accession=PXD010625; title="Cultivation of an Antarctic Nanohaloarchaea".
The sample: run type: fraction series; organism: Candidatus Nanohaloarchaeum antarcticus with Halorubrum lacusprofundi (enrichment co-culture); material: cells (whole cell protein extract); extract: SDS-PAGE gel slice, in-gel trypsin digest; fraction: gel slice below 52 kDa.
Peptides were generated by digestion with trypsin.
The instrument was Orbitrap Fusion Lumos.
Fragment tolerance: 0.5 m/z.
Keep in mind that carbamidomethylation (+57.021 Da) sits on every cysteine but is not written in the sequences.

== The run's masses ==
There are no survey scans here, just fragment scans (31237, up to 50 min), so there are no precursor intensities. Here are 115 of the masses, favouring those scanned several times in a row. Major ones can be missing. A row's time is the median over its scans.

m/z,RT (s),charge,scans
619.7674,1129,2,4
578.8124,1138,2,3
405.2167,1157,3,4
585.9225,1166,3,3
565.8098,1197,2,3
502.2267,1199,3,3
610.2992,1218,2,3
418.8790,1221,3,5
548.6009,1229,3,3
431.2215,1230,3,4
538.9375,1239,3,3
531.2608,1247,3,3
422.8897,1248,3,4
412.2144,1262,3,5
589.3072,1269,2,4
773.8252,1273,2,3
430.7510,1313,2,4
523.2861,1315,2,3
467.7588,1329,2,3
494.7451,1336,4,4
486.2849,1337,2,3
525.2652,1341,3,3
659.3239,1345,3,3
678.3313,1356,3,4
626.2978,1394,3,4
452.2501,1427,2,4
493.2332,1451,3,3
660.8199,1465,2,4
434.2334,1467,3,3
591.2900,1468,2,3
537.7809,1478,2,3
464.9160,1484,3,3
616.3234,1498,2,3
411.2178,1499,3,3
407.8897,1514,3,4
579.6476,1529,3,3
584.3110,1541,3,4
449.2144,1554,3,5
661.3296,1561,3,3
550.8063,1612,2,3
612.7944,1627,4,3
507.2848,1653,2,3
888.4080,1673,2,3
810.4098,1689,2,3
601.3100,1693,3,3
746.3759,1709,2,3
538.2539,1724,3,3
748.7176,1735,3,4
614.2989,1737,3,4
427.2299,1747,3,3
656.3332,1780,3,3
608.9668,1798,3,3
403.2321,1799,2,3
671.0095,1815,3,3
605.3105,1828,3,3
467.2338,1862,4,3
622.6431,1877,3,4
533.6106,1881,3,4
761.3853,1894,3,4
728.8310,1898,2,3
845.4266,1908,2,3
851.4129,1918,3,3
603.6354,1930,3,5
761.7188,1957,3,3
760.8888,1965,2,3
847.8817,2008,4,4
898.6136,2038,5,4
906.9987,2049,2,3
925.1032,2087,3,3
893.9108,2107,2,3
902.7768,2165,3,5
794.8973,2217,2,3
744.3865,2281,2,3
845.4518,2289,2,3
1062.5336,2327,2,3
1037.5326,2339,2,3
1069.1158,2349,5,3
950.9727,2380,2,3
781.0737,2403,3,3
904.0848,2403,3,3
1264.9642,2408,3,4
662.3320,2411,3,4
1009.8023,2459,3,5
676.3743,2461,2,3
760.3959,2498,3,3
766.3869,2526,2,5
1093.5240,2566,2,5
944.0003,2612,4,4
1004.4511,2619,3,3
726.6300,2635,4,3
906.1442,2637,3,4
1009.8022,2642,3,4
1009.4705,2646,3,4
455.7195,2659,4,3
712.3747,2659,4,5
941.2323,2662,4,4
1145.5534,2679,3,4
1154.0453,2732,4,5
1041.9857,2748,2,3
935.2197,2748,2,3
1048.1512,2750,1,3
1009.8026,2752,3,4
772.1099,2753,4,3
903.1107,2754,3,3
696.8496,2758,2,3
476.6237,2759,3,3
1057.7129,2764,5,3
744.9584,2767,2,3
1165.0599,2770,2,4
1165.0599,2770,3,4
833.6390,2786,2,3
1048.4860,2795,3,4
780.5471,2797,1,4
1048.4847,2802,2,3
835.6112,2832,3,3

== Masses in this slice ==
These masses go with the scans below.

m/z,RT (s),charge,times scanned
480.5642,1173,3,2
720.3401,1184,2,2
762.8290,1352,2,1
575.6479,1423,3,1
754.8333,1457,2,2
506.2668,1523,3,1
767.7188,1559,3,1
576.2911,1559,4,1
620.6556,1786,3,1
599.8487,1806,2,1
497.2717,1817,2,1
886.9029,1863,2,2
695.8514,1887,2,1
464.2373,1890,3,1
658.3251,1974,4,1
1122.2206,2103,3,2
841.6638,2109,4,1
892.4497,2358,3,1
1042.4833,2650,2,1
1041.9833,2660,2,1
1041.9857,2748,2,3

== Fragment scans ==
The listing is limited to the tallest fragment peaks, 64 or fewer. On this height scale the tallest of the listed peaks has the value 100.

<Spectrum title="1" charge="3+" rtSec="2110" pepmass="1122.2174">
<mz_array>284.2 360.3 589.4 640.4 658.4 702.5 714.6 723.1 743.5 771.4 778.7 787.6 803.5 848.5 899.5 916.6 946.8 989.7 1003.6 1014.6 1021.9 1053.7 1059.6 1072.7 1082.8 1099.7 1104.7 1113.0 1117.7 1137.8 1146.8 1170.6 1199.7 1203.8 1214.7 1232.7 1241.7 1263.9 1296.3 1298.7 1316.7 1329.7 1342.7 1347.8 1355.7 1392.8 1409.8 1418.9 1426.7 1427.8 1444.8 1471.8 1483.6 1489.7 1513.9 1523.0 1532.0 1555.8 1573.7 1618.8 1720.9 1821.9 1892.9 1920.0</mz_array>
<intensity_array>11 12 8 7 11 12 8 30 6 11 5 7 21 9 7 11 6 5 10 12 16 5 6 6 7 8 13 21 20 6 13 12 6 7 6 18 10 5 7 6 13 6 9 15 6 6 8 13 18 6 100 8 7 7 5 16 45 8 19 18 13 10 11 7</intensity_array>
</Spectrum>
Peptide call: STLPEGSTWIKDGVATFEPDDNSLTLNDGRK selected as M+1 - 0.99
Interpreted peaks: 360.3 is y3+ | 589.4 is y5+ | 658.4 is b12++ | 702.5 is y6+ | 723.1 is y13++ | 787.6 is y14++ | 803.5 is y7+ | 899.5 is y8-NH3+ | 916.6 is y8+ | 1003.6 is y9+ | 1021.9 is y28+++ | 1072.7 is b10+ | 1082.8 is y20++ | 1099.7 is y10-H2O+ | 1117.7 is y10+ | 1137.8 is y21-H2O++ | 1146.8 is y21++ | 1214.7 is y11-H2O+ | 1232.7 is y11+ | 1296.3 is y23++ | 1298.7 is b12-NH3+ | 1329.7 is y12-H2O+ | 1347.8 is y12+ | 1355.7 is b13-NH3+ | 1409.8 is y26-H2O++ | 1418.9 is y26++ | 1426.7 is y13-H2O+ | 1444.8 is y13+ | 1471.8 is b14+ | 1483.6 is y27++ | 1523.0 is y28-H2O++ or b29-NH3++ | 1532.0 is y28++ | 1555.8 is y14-H2O+ | 1573.7 is y14+ | 1720.9 is y15+ | 1821.9 is y16+ | 1892.9 is y17+ | 1920.0 is b18+

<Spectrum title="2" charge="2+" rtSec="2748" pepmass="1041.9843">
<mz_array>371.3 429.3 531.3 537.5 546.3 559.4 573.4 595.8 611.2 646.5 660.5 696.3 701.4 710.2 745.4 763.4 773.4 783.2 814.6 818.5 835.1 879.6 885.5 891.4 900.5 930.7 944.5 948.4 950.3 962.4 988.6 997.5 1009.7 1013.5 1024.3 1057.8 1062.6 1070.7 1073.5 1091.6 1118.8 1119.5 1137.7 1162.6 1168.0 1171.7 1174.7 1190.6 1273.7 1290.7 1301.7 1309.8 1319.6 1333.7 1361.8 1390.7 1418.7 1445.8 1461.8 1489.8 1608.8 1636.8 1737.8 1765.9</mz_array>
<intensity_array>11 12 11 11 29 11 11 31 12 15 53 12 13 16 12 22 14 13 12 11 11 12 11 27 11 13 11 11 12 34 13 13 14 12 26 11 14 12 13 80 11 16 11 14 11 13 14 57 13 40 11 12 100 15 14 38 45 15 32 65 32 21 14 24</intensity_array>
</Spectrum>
Peptide call: GAADREYQAEVEVAFELEG - 0.98
Interpreted peaks: 429.3 is y4-H2O+ | 546.3 is b10++ | 595.8 is b11++ | 660.5 is b12++ | 745.4 is b7-H2O+ | 763.4 is b7+ | 891.4 is b8+ | 944.5 is b9-H2O+ | 962.4 is b9+ | 1013.5 is y18++ | 1073.5 is b10-H2O+ | 1091.6 is b10+ | 1162.6 is a11+ | 1190.6 is b11+ | 1301.7 is b12-H2O+ | 1319.6 is b12+ | 1390.7 is a13+ | 1418.7 is b13+ | 1489.8 is b14+ | 1608.8 is a15+ | 1636.8 is b15+ | 1765.9 is b16+

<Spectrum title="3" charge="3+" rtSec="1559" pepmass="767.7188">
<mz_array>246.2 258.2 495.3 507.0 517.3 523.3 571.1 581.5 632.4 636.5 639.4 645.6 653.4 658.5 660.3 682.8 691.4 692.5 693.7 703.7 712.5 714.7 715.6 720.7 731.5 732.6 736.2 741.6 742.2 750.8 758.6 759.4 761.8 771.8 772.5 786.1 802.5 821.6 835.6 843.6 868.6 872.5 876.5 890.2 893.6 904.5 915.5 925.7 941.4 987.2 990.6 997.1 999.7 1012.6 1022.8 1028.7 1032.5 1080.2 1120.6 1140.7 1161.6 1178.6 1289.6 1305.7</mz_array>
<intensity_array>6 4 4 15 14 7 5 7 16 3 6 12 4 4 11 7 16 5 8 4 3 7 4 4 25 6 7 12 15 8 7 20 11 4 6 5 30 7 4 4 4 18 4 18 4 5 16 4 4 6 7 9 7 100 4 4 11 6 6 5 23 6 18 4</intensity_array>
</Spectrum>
Peptide call: AADAGHHVLCEKPLAVDAAEAR - 0.99
Interpreted peaks: 246.2 is y2+ | 258.2 is b3+ | 507.0 is y10++ | 517.3 is y5+ | 523.3 is b6+ | 581.5 is b11++ | 632.4 is y6+ | 645.6 is b12++ | 660.3 is b7+ | 731.5 is y7+ | 732.6 is y7+ 13C | 741.6 is b14-H2O++ | 759.4 is b8+ | 761.8 is parent-H2O+++ | 786.1 is b15++ | 802.5 is y8+ | 821.6 is y15++ | 835.6 is b16++ | 872.5 is b9+ | 890.2 is y16++ | 915.5 is y9+ | 987.2 is y18++ | 1012.6 is y10+ | 1022.8 is y19++ | 1028.7 is b20++ | 1032.5 is b10+ | 1080.2 is y20++ | 1140.7 is y11+ | 1161.6 is b11+ | 1289.6 is b12+

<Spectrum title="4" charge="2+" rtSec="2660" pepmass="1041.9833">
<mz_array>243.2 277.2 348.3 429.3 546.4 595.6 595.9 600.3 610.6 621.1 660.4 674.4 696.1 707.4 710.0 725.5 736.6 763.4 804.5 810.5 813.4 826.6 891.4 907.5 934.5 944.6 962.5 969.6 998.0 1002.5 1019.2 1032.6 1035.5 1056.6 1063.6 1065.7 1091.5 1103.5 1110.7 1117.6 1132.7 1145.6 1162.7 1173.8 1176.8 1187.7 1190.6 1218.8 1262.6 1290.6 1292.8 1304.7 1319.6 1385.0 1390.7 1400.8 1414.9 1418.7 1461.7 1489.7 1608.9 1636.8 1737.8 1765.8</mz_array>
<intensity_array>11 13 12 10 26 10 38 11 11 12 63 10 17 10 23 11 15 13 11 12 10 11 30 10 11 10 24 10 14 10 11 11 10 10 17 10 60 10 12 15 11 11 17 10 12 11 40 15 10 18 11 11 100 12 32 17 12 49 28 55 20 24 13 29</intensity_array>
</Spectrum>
Same precursor as scan 2. Recurring here: that scan's b11+, b11++, b12+, b12++, b13+, b14+, b15+ and b16+.
Peptide call: GAADREYQAEVEVAFELEG - 0.98
Interpreted peaks: 429.3 is y4-H2O+ | 546.4 is b10++ | 595.9 is b11++ | 600.3 is b6+ | 660.4 is b12++ | 710.0 is b13++ | 763.4 is b7+ | 891.4 is b8+ | 934.5 is a9+ | 962.5 is b9+ | 1091.5 is b10+ | 1103.5 is y10-H2O+ | 1190.6 is b11+ | 1319.6 is b12+ | 1390.7 is a13+ | 1400.8 is b13-H2O+ | 1418.7 is b13+ | 1461.7 is a14+ | 1489.7 is b14+ | 1636.8 is b15+ | 1737.8 is a16+ | 1765.8 is b16+

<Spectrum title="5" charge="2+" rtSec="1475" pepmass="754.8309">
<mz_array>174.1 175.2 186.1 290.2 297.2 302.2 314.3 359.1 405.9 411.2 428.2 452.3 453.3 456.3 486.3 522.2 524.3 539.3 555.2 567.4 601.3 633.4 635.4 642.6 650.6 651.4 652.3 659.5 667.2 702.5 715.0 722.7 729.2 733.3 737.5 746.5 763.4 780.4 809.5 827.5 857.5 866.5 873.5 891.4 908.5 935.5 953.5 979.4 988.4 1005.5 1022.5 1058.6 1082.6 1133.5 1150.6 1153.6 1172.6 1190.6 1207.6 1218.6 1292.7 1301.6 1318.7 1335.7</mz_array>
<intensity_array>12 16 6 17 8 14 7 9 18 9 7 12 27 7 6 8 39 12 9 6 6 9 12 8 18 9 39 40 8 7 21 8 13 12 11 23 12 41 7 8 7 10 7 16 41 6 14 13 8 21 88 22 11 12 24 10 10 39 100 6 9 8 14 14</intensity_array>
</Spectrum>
Peptide call: (+42.01)-MQGQNQQQAYDR - 0.99
Interpreted peaks: 174.1 is b1+ | 175.2 is y1+ | 290.2 is y2+ | 302.2 is b2+ | 359.1 is b3+ | 453.3 is y3+ | 524.3 is y4+ | 601.3 is b5+ | 635.4 is y5-NH3+ | 652.3 is y5+ | 659.5 is y11-H2O++ | 729.2 is b6+ | 763.4 is y6-NH3+ | 780.4 is y6+ | 857.5 is b7+ | 891.4 is y7-NH3+ | 908.5 is y7+ | 1005.5 is y8-NH3+ | 1022.5 is y8+ | 1133.5 is y9-NH3+ | 1150.6 is y9+ | 1190.6 is y10-NH3+ | 1207.6 is y10+ | 1318.7 is y11-NH3+ | 1335.7 is y11+

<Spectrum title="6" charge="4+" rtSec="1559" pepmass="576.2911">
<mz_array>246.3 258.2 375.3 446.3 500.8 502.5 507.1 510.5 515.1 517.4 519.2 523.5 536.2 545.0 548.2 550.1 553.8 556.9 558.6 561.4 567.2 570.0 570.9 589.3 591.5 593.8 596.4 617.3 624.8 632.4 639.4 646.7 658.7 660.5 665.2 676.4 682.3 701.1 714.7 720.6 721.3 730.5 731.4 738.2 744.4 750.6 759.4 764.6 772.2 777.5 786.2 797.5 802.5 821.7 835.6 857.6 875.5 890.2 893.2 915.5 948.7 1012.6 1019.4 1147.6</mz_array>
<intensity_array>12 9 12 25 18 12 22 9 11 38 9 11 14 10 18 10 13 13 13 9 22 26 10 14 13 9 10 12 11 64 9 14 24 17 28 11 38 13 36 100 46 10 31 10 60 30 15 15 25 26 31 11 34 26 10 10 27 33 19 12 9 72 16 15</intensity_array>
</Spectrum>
Peptide call: AADAGHHVLCEKPLAVDAAEAR selected as M+1 - 0.99
Interpreted peaks: 246.3 is y2+ | 258.2 is b3+ | 375.3 is y3+ | 446.3 is y4+ | 507.1 is y10++ | 517.4 is y5+ | 632.4 is y6+ | 660.5 is b7+ | 682.3 is y19+++ | 720.6 is y20+++ | 731.4 is y7+ | 744.4 is y21+++ | 750.6 is b14++ | 759.4 is b8+ | 772.2 is y14++ | 786.2 is b15++ | 802.5 is y8+ | 821.7 is y15++ | 835.6 is b16++ | 890.2 is y16++ | 893.2 is b17++ | 915.5 is y9+ | 1012.6 is y10+

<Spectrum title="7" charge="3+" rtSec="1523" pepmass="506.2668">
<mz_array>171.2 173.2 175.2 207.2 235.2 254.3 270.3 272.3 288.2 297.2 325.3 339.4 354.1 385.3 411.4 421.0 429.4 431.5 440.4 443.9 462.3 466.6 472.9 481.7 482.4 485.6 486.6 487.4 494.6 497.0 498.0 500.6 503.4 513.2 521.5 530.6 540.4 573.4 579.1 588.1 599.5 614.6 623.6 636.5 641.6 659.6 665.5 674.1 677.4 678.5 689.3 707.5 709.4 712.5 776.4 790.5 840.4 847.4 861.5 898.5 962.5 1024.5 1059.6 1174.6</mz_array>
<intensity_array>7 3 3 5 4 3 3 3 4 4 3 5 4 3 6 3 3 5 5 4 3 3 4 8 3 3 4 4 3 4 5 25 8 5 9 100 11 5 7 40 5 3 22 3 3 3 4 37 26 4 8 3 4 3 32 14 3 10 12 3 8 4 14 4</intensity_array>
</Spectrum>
Peptide call: GLTADPTALHEHVR - 0.99
Interpreted peaks: 171.2 is b2+ | 175.2 is y1+ | 254.3 is b3-H2O+ | 272.3 is b3+ | 411.4 is y3+ | 431.5 is y7++ | 500.6 is parent-H2O+++ | 521.5 is y9-H2O++ | 530.6 is y9++ | 540.4 is y4+ | 588.1 is y10++ | 623.6 is y11++ | 674.1 is y12++ | 677.4 is y5+ | 678.5 is y5+ 13C | 709.4 is b8-H2O+ | 790.5 is y6+ | 840.4 is b9+ | 861.5 is y7+ | 962.5 is y8+ | 1059.6 is y9+ | 1174.6 is y10+

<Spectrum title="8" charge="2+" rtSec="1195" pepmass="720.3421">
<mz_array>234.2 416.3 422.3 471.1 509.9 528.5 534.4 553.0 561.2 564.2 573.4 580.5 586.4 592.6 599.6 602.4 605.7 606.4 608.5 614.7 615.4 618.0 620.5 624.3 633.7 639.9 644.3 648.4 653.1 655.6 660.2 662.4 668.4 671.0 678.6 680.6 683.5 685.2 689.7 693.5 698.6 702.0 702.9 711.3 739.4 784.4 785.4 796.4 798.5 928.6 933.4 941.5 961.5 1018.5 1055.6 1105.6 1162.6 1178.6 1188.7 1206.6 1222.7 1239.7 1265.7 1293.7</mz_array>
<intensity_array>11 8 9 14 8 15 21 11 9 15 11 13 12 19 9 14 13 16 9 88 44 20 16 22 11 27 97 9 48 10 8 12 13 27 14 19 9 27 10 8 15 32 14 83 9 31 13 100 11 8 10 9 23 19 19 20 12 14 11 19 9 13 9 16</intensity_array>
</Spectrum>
Peptide call: VTGDRDPGYGSTSK - 0.99
Interpreted peaks: 234.2 is y2+ | 422.3 is y4+ | 534.4 is y10++ | 620.5 is y12++ | 644.3 is b6+ | 671.0 is y13++ | 711.3 is parent-H2O++ | 796.4 is y8+ | 798.5 is b8+ | 961.5 is b9+ | 1018.5 is b10+ | 1105.6 is b11+ | 1178.6 is a12+ | 1188.7 is b12-H2O+ | 1206.6 is b12+ | 1239.7 is y12+ | 1293.7 is b13+

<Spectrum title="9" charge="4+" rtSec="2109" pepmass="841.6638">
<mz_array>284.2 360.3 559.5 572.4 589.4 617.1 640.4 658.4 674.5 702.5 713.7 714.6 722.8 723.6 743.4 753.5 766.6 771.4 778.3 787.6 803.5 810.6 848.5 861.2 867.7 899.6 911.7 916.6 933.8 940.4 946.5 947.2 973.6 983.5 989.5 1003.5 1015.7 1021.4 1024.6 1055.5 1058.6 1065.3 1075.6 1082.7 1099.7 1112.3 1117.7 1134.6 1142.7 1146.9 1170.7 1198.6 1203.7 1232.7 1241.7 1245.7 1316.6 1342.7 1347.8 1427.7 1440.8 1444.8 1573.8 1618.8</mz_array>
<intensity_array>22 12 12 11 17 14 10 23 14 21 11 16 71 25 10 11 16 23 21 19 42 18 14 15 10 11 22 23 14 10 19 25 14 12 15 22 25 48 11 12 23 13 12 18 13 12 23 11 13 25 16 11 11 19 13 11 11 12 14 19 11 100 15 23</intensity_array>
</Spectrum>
Peptide call: STLPEGSTWIKDGVATFEPDDNSLTLNDGRK - 0.99
Interpreted peaks: 284.2 is b3-H2O+ | 360.3 is y3+ | 559.5 is y10++ | 589.4 is y5+ | 617.1 is y11++ | 658.4 is b12++ | 674.5 is y12++ | 702.5 is y6+ | 722.8 is y13++ | 787.6 is y14++ | 803.5 is y7+ | 861.2 is y15++ | 899.6 is y8-NH3+ | 911.7 is y16++ | 916.6 is y8+ | 947.2 is y17++ | 989.5 is y27+++ | 1003.5 is y9+ | 1021.4 is y28+++ or b29+++ | 1082.7 is y20++ | 1117.7 is y10+ | 1146.9 is y21++ | 1232.7 is y11+ | 1347.8 is y12+ | 1427.7 is y13-NH3+ | 1444.8 is y13+ | 1573.8 is y14+

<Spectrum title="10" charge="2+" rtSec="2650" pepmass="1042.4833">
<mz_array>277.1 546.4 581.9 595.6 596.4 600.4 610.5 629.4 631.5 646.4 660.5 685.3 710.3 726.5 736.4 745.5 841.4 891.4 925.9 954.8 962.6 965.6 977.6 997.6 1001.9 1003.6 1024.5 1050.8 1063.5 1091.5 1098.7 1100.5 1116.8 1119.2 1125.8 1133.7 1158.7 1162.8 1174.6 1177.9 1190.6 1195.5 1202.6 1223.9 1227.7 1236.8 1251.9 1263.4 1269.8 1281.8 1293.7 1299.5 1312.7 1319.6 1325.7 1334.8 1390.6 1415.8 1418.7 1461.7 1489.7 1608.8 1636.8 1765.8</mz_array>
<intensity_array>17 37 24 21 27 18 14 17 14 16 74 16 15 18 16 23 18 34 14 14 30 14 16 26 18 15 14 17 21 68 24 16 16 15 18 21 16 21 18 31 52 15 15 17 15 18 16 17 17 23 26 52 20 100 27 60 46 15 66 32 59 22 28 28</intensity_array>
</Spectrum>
Peptide call: GAADREYQAEVEVAFELEG selected as M+1 - 0.99
Interpreted peaks: 546.4 is b10++ | 600.4 is b6+ | 660.5 is b12++ | 745.5 is b14++ or b7-H2O+ | 891.4 is b8+ | 962.6 is b9+ | 1063.5 is a10+ | 1091.5 is b10+ | 1174.6 is y11-H2O+ | 1190.6 is b11+ | 1319.6 is b12+ | 1418.7 is b13+ | 1489.7 is b14+ | 1608.8 is a15+ | 1636.8 is b15+ | 1765.8 is b16+

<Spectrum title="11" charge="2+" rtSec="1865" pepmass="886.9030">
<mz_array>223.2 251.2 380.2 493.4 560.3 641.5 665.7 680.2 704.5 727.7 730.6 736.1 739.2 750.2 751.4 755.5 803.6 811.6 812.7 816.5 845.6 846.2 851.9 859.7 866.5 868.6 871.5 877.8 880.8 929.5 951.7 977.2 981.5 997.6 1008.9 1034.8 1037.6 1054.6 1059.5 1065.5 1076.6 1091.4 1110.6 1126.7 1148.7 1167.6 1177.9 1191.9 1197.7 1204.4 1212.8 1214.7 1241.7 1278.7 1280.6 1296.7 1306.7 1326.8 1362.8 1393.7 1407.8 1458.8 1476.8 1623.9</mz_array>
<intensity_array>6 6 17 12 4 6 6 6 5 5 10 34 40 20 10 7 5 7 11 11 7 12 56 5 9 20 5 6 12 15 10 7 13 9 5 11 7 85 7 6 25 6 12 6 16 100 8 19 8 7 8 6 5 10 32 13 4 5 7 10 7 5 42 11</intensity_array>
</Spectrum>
Peptide call: SYELVGEENGEEVYR - 0.90
Interpreted peaks: 223.2 is a2+ | 251.2 is b2+ | 380.2 is b3+ | 493.4 is b4+ | 866.5 is y7+ | 1280.6 is y11+ | 1393.7 is y12+ | 1407.8 is a13+

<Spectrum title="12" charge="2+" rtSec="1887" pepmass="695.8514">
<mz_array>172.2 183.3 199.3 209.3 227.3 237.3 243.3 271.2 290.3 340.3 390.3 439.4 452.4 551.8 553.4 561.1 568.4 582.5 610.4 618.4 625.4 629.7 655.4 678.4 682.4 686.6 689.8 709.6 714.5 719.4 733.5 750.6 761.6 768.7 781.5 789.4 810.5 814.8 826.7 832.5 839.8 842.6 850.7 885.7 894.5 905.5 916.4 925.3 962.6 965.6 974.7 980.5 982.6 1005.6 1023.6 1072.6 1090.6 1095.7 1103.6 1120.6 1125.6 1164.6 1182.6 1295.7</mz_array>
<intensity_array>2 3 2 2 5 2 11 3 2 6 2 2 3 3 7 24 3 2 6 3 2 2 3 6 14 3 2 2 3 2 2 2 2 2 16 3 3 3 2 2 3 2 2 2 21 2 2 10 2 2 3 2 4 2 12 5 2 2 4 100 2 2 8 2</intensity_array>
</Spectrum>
Peptide call: GGGVPELVEYTNR - 0.99
Interpreted peaks: 172.2 is b3+ | 243.3 is a4+ | 340.3 is a5+ | 390.3 is y3+ | 553.4 is y4+ | 561.1 is y9++ | 582.5 is a7+ | 682.4 is y5+ | 709.6 is b8+ | 781.5 is y6+ | 810.5 is a9+ | 894.5 is y7+ | 1005.6 is y8-H2O+ | 1023.6 is y8+ | 1103.6 is y9-NH3+ | 1120.6 is y9+

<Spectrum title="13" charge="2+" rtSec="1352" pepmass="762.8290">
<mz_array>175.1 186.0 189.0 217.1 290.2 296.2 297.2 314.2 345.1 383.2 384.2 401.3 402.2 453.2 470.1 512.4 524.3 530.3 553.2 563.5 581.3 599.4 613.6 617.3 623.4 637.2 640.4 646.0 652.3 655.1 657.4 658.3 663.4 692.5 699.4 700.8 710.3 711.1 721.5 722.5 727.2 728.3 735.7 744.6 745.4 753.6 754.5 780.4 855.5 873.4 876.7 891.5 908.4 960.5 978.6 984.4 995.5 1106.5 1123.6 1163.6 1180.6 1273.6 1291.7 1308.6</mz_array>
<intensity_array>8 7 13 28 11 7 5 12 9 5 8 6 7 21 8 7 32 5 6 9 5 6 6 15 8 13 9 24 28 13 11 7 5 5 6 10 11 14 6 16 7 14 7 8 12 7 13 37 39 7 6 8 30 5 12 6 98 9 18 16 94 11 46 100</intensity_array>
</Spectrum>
Compared with scan 5, the neutral mass is about 16.00 Da heavier. Shared peaks include scan 5's y1+, y3+, y4+, y5+, y6+ and y7+. Moved by the same mass: that scan's b5+ to 617.3, b6+ to 745.4, b7+ to 873.4.
Peptide call: (+42.01)-M(+15.99)QGQNQQQAYDR - 0.99
Interpreted peaks: 175.1 is y1+ | 290.2 is y2+ or a2+ | 453.2 is y3+ | 524.3 is y4+ | 599.4 is b5-H2O+ | 617.3 is b5+ | 652.3 is y5+ | 727.2 is b6-H2O+ | 728.3 is b6-NH3+ | 745.4 is b6+ | 780.4 is y6+ | 873.4 is b7+ | 891.5 is y7-NH3+ | 908.4 is y7+ | 984.4 is b8-NH3+

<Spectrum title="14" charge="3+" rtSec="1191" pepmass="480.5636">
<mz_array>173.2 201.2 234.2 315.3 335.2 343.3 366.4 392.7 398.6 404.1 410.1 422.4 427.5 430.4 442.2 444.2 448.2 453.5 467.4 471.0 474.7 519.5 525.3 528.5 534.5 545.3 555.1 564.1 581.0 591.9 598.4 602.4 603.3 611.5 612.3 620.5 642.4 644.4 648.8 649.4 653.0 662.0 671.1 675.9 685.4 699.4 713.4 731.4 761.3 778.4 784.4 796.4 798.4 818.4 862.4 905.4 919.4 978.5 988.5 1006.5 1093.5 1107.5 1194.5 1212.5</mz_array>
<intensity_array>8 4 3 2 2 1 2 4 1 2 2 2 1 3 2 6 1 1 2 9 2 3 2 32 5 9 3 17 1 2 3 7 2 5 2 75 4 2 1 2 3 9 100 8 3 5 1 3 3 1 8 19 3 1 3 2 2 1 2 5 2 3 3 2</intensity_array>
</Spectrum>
Same neutral mass as scan 8, at another charge and at about the same time. Recurring here: that scan's b6+, b8+, y2+, y4+, y8+, y10++, y12++ and y13++.
Peptide call: VTGDRDPGYGSTSK - 0.99
Interpreted peaks: 173.2 is a2+ | 201.2 is b2+ | 234.2 is y2+ | 335.2 is y3+ | 422.4 is y4+ | 534.5 is y10++ | 591.9 is y11++ | 620.5 is y12++ | 642.4 is y6+ | 644.4 is b6+ | 662.0 is y13-H2O++ | 671.1 is y13++ | 699.4 is y7+ | 796.4 is y8+ | 798.4 is b8+

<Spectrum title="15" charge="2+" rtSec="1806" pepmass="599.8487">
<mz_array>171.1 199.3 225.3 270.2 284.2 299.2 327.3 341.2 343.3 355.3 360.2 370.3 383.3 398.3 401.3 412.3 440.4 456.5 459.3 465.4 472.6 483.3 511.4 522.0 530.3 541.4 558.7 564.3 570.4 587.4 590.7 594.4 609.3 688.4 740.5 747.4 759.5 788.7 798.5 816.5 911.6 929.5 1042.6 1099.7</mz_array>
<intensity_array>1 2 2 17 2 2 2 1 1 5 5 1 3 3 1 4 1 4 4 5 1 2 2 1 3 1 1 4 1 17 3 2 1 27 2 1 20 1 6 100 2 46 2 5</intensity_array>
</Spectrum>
Peptide call: VGILGATGAVGQR - 0.99
Interpreted peaks: 270.2 is b3+ | 355.3 is a4+ | 360.2 is y3+ | 383.3 is b4+ | 412.3 is a5+ | 456.5 is y10-H2O++ | 459.3 is y4+ | 465.4 is y10++ | 483.3 is a6+ | 511.4 is b6+ | 530.3 is y5+ | 587.4 is y6+ | 594.4 is b7-H2O+ | 688.4 is y7+ | 740.5 is b9+ | 759.5 is y8+ | 798.5 is y9-H2O+ | 816.5 is y9+ | 911.6 is y10-H2O+ | 929.5 is y10+ | 1099.7 is y12+

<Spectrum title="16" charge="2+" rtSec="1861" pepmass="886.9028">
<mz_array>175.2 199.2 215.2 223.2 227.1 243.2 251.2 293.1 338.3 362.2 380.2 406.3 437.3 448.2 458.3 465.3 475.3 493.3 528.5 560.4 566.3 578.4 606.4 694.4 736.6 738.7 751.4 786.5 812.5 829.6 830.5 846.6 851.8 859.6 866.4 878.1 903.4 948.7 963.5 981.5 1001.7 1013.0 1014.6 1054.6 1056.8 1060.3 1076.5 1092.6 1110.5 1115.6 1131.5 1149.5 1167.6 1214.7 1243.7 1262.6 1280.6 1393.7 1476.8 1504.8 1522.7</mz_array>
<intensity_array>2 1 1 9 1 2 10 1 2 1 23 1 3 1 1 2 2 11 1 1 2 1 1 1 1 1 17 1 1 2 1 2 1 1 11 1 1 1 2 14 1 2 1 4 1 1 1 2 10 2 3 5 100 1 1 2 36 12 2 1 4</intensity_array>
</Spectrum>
The same precursor as scan 11 and at about the same time. Recurring here: scan 11's b2+, b3+, b4+, y7+, y11+ and y12+.
Peptide call: SYELVGEENGEEVYR - 0.99
Interpreted peaks: 175.2 is y1+ | 223.2 is a2+ | 251.2 is b2+ | 338.3 is y2+ | 380.2 is b3+ | 437.3 is y3+ | 465.3 is a4+ | 475.3 is b4-H2O+ | 493.3 is b4+ | 566.3 is y4+ | 866.4 is y7+ | 1262.6 is y11-H2O+ | 1280.6 is y11+ | 1393.7 is y12+ | 1522.7 is y13+

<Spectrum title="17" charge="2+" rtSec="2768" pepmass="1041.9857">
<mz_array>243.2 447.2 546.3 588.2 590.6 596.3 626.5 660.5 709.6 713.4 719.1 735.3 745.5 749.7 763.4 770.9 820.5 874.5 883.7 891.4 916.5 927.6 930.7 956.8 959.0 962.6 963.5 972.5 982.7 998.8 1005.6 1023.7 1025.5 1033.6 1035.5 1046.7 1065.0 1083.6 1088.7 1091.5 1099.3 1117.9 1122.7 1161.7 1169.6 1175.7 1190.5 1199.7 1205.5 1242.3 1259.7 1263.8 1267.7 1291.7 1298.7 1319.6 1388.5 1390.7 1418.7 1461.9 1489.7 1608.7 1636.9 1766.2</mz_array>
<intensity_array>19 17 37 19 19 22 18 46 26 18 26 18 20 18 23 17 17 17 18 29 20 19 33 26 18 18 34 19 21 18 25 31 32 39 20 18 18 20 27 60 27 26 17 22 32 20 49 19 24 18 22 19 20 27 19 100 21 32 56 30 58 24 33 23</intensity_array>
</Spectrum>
The same precursor as scan 2 and at about the same time. Recurring here: scan 2's b10+, b10++, b11+, b12+, b12++, b13+, b14+ and b15+.
Peptide call: GAADREYQAEVEVAFELEG - 0.90
Interpreted peaks: 447.2 is y4+ | 546.3 is b10++ | 660.5 is b12++ | 735.3 is a7+ | 745.5 is b7-H2O+ or b14++ | 763.4 is b7+ | 874.5 is b8-NH3+ or b16-H2O++ | 891.4 is b8+ | 962.6 is b9+ | 1091.5 is b10+ | 1190.5 is b11+ | 1291.7 is a12+ | 1319.6 is b12+ | 1418.7 is b13+ | 1489.7 is b14+ | 1636.9 is b15+

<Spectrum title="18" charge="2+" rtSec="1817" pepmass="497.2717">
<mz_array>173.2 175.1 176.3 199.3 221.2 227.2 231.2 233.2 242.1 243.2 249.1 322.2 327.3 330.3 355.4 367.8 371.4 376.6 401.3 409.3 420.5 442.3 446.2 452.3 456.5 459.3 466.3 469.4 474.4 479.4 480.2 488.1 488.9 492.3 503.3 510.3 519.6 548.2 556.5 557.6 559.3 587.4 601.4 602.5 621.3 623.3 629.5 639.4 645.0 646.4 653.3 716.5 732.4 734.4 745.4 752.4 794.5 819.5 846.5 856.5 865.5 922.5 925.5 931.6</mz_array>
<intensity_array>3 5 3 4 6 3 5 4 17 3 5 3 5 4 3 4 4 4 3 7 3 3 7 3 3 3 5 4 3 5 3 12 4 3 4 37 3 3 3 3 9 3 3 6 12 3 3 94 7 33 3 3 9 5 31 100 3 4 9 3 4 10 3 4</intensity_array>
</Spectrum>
Peptide call: AGIIETSFR - 0.99
Interpreted peaks: 175.1 is y1+ | 242.1 is b3+ | 322.2 is y2+ | 327.3 is a4+ | 355.4 is b4+ | 409.3 is y3+ | 466.3 is b5-H2O+ | 488.1 is parent-H2O++ | 492.3 is y4-H2O+ | 510.3 is y4+ | 621.3 is y5-H2O+ | 639.4 is y5+ | 734.4 is y6-H2O+ | 752.4 is y6+ | 819.5 is b8+ | 865.5 is y7+ | 922.5 is y8+

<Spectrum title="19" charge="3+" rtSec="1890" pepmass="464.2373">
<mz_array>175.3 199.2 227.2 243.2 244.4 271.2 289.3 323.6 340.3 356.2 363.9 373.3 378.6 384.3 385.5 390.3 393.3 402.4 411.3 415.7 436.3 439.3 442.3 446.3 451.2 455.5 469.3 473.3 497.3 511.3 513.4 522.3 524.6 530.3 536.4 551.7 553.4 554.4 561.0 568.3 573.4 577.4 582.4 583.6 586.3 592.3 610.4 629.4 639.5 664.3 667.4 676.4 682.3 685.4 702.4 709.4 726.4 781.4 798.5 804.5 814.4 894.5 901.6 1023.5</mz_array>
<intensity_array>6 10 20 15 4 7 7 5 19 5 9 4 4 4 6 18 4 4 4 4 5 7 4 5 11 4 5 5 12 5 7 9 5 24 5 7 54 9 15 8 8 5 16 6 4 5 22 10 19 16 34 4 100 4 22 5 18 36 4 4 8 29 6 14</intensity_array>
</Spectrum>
The same neutral mass as scan 12, at another charge and at about the same time. Recurring here: scan 12's b8+, y3+, y4+, y5+, y6+, y7+, y8+ and y9++.
Peptide call: GGGVPELVEYTNR - 0.99
Interpreted peaks: 175.3 is y1+ | 243.2 is a4+ | 289.3 is y2+ | 340.3 is a5+ | 373.3 is y3-NH3+ | 390.3 is y3+ | 497.3 is b6+ | 553.4 is y4+ | 554.4 is y4+ 13C | 561.0 is y9++ | 592.3 is b7-H2O+ | 610.4 is b7+ or y10++ | 664.3 is y5-H2O+ | 667.4 is y12++ | 682.3 is y5+ | 709.4 is b8+ | 781.4 is y6+ | 894.5 is y7+ | 1023.5 is y8+

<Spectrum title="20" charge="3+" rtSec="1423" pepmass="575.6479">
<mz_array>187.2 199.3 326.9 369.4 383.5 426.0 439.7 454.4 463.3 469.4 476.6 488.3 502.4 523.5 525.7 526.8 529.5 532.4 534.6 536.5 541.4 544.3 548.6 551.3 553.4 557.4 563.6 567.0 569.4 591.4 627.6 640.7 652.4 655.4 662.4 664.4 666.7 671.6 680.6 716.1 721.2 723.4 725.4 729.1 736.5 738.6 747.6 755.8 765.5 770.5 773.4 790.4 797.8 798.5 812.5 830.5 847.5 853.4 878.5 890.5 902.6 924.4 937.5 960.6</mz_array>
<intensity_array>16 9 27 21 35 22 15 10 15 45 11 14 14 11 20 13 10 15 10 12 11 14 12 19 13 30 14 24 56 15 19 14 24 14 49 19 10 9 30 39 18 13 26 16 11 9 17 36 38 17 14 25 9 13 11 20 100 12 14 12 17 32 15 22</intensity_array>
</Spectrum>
Peptide call: TLKGHDLIGQAQTGTGK - 0.99
Interpreted peaks: 187.2 is a2+ or y2-NH3+ | 326.9 is b6++ | 383.5 is b7++ | 439.7 is b8++ | 463.3 is y5+ | 523.5 is b10-H2O++ | 532.4 is b10++ | 591.4 is y6+ | 652.4 is b6+ | 662.4 is y7+ | 755.8 is y15++ | 765.5 is b7+ | 790.4 is y8+ | 812.5 is y16++ | 847.5 is y9+ | 878.5 is b8+ | 960.6 is y10+

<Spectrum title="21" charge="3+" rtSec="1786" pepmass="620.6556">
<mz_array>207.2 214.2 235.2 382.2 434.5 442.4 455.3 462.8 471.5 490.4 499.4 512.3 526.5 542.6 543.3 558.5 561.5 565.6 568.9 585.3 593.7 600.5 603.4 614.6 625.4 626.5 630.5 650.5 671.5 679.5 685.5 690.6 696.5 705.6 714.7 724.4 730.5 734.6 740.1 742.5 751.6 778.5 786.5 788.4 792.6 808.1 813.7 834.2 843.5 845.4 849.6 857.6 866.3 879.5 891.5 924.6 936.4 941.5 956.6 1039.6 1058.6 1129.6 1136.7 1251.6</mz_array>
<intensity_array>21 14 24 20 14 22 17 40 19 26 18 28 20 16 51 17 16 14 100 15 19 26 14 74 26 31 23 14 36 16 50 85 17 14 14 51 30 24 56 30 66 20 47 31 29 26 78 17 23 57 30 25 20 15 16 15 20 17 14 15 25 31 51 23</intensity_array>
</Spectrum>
Peptide call: YAFVKDPDGHEIEIVK - 0.99
Interpreted peaks: 207.2 is a2+ | 235.2 is b2+ | 382.2 is b3+ | 434.5 is y7++ | 462.8 is y8++ | 568.9 is y10++ | 626.5 is y11++ | 630.5 is b11++ | 690.6 is y12++ | 696.5 is a6+ | 724.4 is b6+ | 730.5 is y6+ | 740.1 is y13++ | 742.5 is b13-H2O++ | 751.6 is b13++ | 808.1 is b14++ | 813.7 is y14++ | 857.6 is b15++ | 924.6 is y8+ | 936.4 is b8+ | 1039.6 is y9+ | 1136.7 is y10+ | 1251.6 is y11+

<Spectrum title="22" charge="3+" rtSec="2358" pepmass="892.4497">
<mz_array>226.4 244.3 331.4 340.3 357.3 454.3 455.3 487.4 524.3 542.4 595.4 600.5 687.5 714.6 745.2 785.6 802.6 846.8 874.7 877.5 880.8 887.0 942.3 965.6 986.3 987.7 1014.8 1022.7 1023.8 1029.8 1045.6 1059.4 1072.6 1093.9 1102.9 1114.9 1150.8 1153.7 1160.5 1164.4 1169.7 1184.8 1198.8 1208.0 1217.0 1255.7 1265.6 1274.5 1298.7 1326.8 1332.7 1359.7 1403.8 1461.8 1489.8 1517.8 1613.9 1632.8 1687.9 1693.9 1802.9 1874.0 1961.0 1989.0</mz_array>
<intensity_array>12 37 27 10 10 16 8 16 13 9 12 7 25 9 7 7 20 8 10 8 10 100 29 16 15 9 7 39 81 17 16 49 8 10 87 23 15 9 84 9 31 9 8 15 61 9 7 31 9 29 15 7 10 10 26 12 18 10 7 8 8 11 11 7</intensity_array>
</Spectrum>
Peptide call: QDLDSAYIRPLAYFGYDSLGVSPK - 0.99
Interpreted peaks: 226.4 is y2-H2O+ or b2-H2O+ | 244.3 is y2+ or b2+ | 331.4 is y3+ | 340.3 is b3-NH3+ | 357.3 is b3+ | 454.3 is b4-H2O+ | 487.4 is y5+ | 542.4 is b5-NH3+ | 600.5 is y6+ | 687.5 is y7+ | 745.2 is b13-H2O++ | 785.6 is y8-NH3+ | 802.6 is y8+ | 942.3 is y17++ | 965.6 is y9+ | 986.3 is b17-H2O++ | 1014.8 is y18-H2O++ | 1022.7 is y10+ | 1023.8 is y18++ | 1029.8 is b18-H2O++ | 1045.6 is b9-NH3+ | 1059.4 is y19++ | 1093.9 is y20-H2O++ | 1102.9 is y20++ | 1114.9 is b20-H2O++ | 1160.5 is y21++ | 1164.4 is b21-H2O++ | 1169.7 is y11+ | 1217.0 is y22++ or b22++ | 1255.7 is b11-NH3+ | 1274.5 is y23++ | 1326.8 is b12-NH3+ | 1332.7 is y12+ | 1403.8 is y13+ | 1613.9 is y15+ | 1693.9 is b15-NH3+ | 1874.0 is b16+ | 1989.0 is b17+

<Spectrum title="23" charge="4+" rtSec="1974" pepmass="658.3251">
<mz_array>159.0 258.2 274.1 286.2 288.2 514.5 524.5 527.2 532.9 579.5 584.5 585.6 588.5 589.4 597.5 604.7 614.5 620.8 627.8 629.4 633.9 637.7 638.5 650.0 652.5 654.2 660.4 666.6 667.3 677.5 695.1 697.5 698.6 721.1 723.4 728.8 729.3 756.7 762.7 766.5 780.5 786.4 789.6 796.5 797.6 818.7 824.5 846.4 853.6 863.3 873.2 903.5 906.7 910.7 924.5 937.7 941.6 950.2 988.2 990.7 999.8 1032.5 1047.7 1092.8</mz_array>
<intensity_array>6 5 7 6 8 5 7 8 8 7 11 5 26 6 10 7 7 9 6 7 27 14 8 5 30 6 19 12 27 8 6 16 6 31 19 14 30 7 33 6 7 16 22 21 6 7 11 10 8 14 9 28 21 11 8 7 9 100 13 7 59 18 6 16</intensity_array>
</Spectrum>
Peptide call: unidentified

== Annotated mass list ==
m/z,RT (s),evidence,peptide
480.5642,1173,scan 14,VTGDRDPGYGSTSK
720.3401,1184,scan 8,VTGDRDPGYGSTSK
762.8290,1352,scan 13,(+42.01)-M(+15.99)QGQNQQQAYDR
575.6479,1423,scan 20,TLKGHDLIGQAQTGTGK
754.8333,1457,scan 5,(+42.01)-MQGQNQQQAYDR
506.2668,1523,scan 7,GLTADPTALHEHVR
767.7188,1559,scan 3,AADAGHHVLCEKPLAVDAAEAR
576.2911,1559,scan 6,AADAGHHVLCEKPLAVDAAEAR selected as M+1
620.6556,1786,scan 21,YAFVKDPDGHEIEIVK
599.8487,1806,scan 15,VGILGATGAVGQR
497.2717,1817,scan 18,AGIIETSFR
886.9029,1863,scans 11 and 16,SYELVGEENGEEVYR
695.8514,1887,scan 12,GGGVPELVEYTNR
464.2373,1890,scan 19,GGGVPELVEYTNR
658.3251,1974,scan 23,no label
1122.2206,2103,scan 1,STLPEGSTWIKDGVATFEPDDNSLTLNDGRK selected as M+1
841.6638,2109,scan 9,STLPEGSTWIKDGVATFEPDDNSLTLNDGRK
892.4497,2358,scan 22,QDLDSAYIRPLAYFGYDSLGVSPK
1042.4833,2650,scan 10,GAADREYQAEVEVAFELEG selected as M+1
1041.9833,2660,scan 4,GAADREYQAEVEVAFELEG
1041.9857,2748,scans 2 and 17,GAADREYQAEVEVAFELEG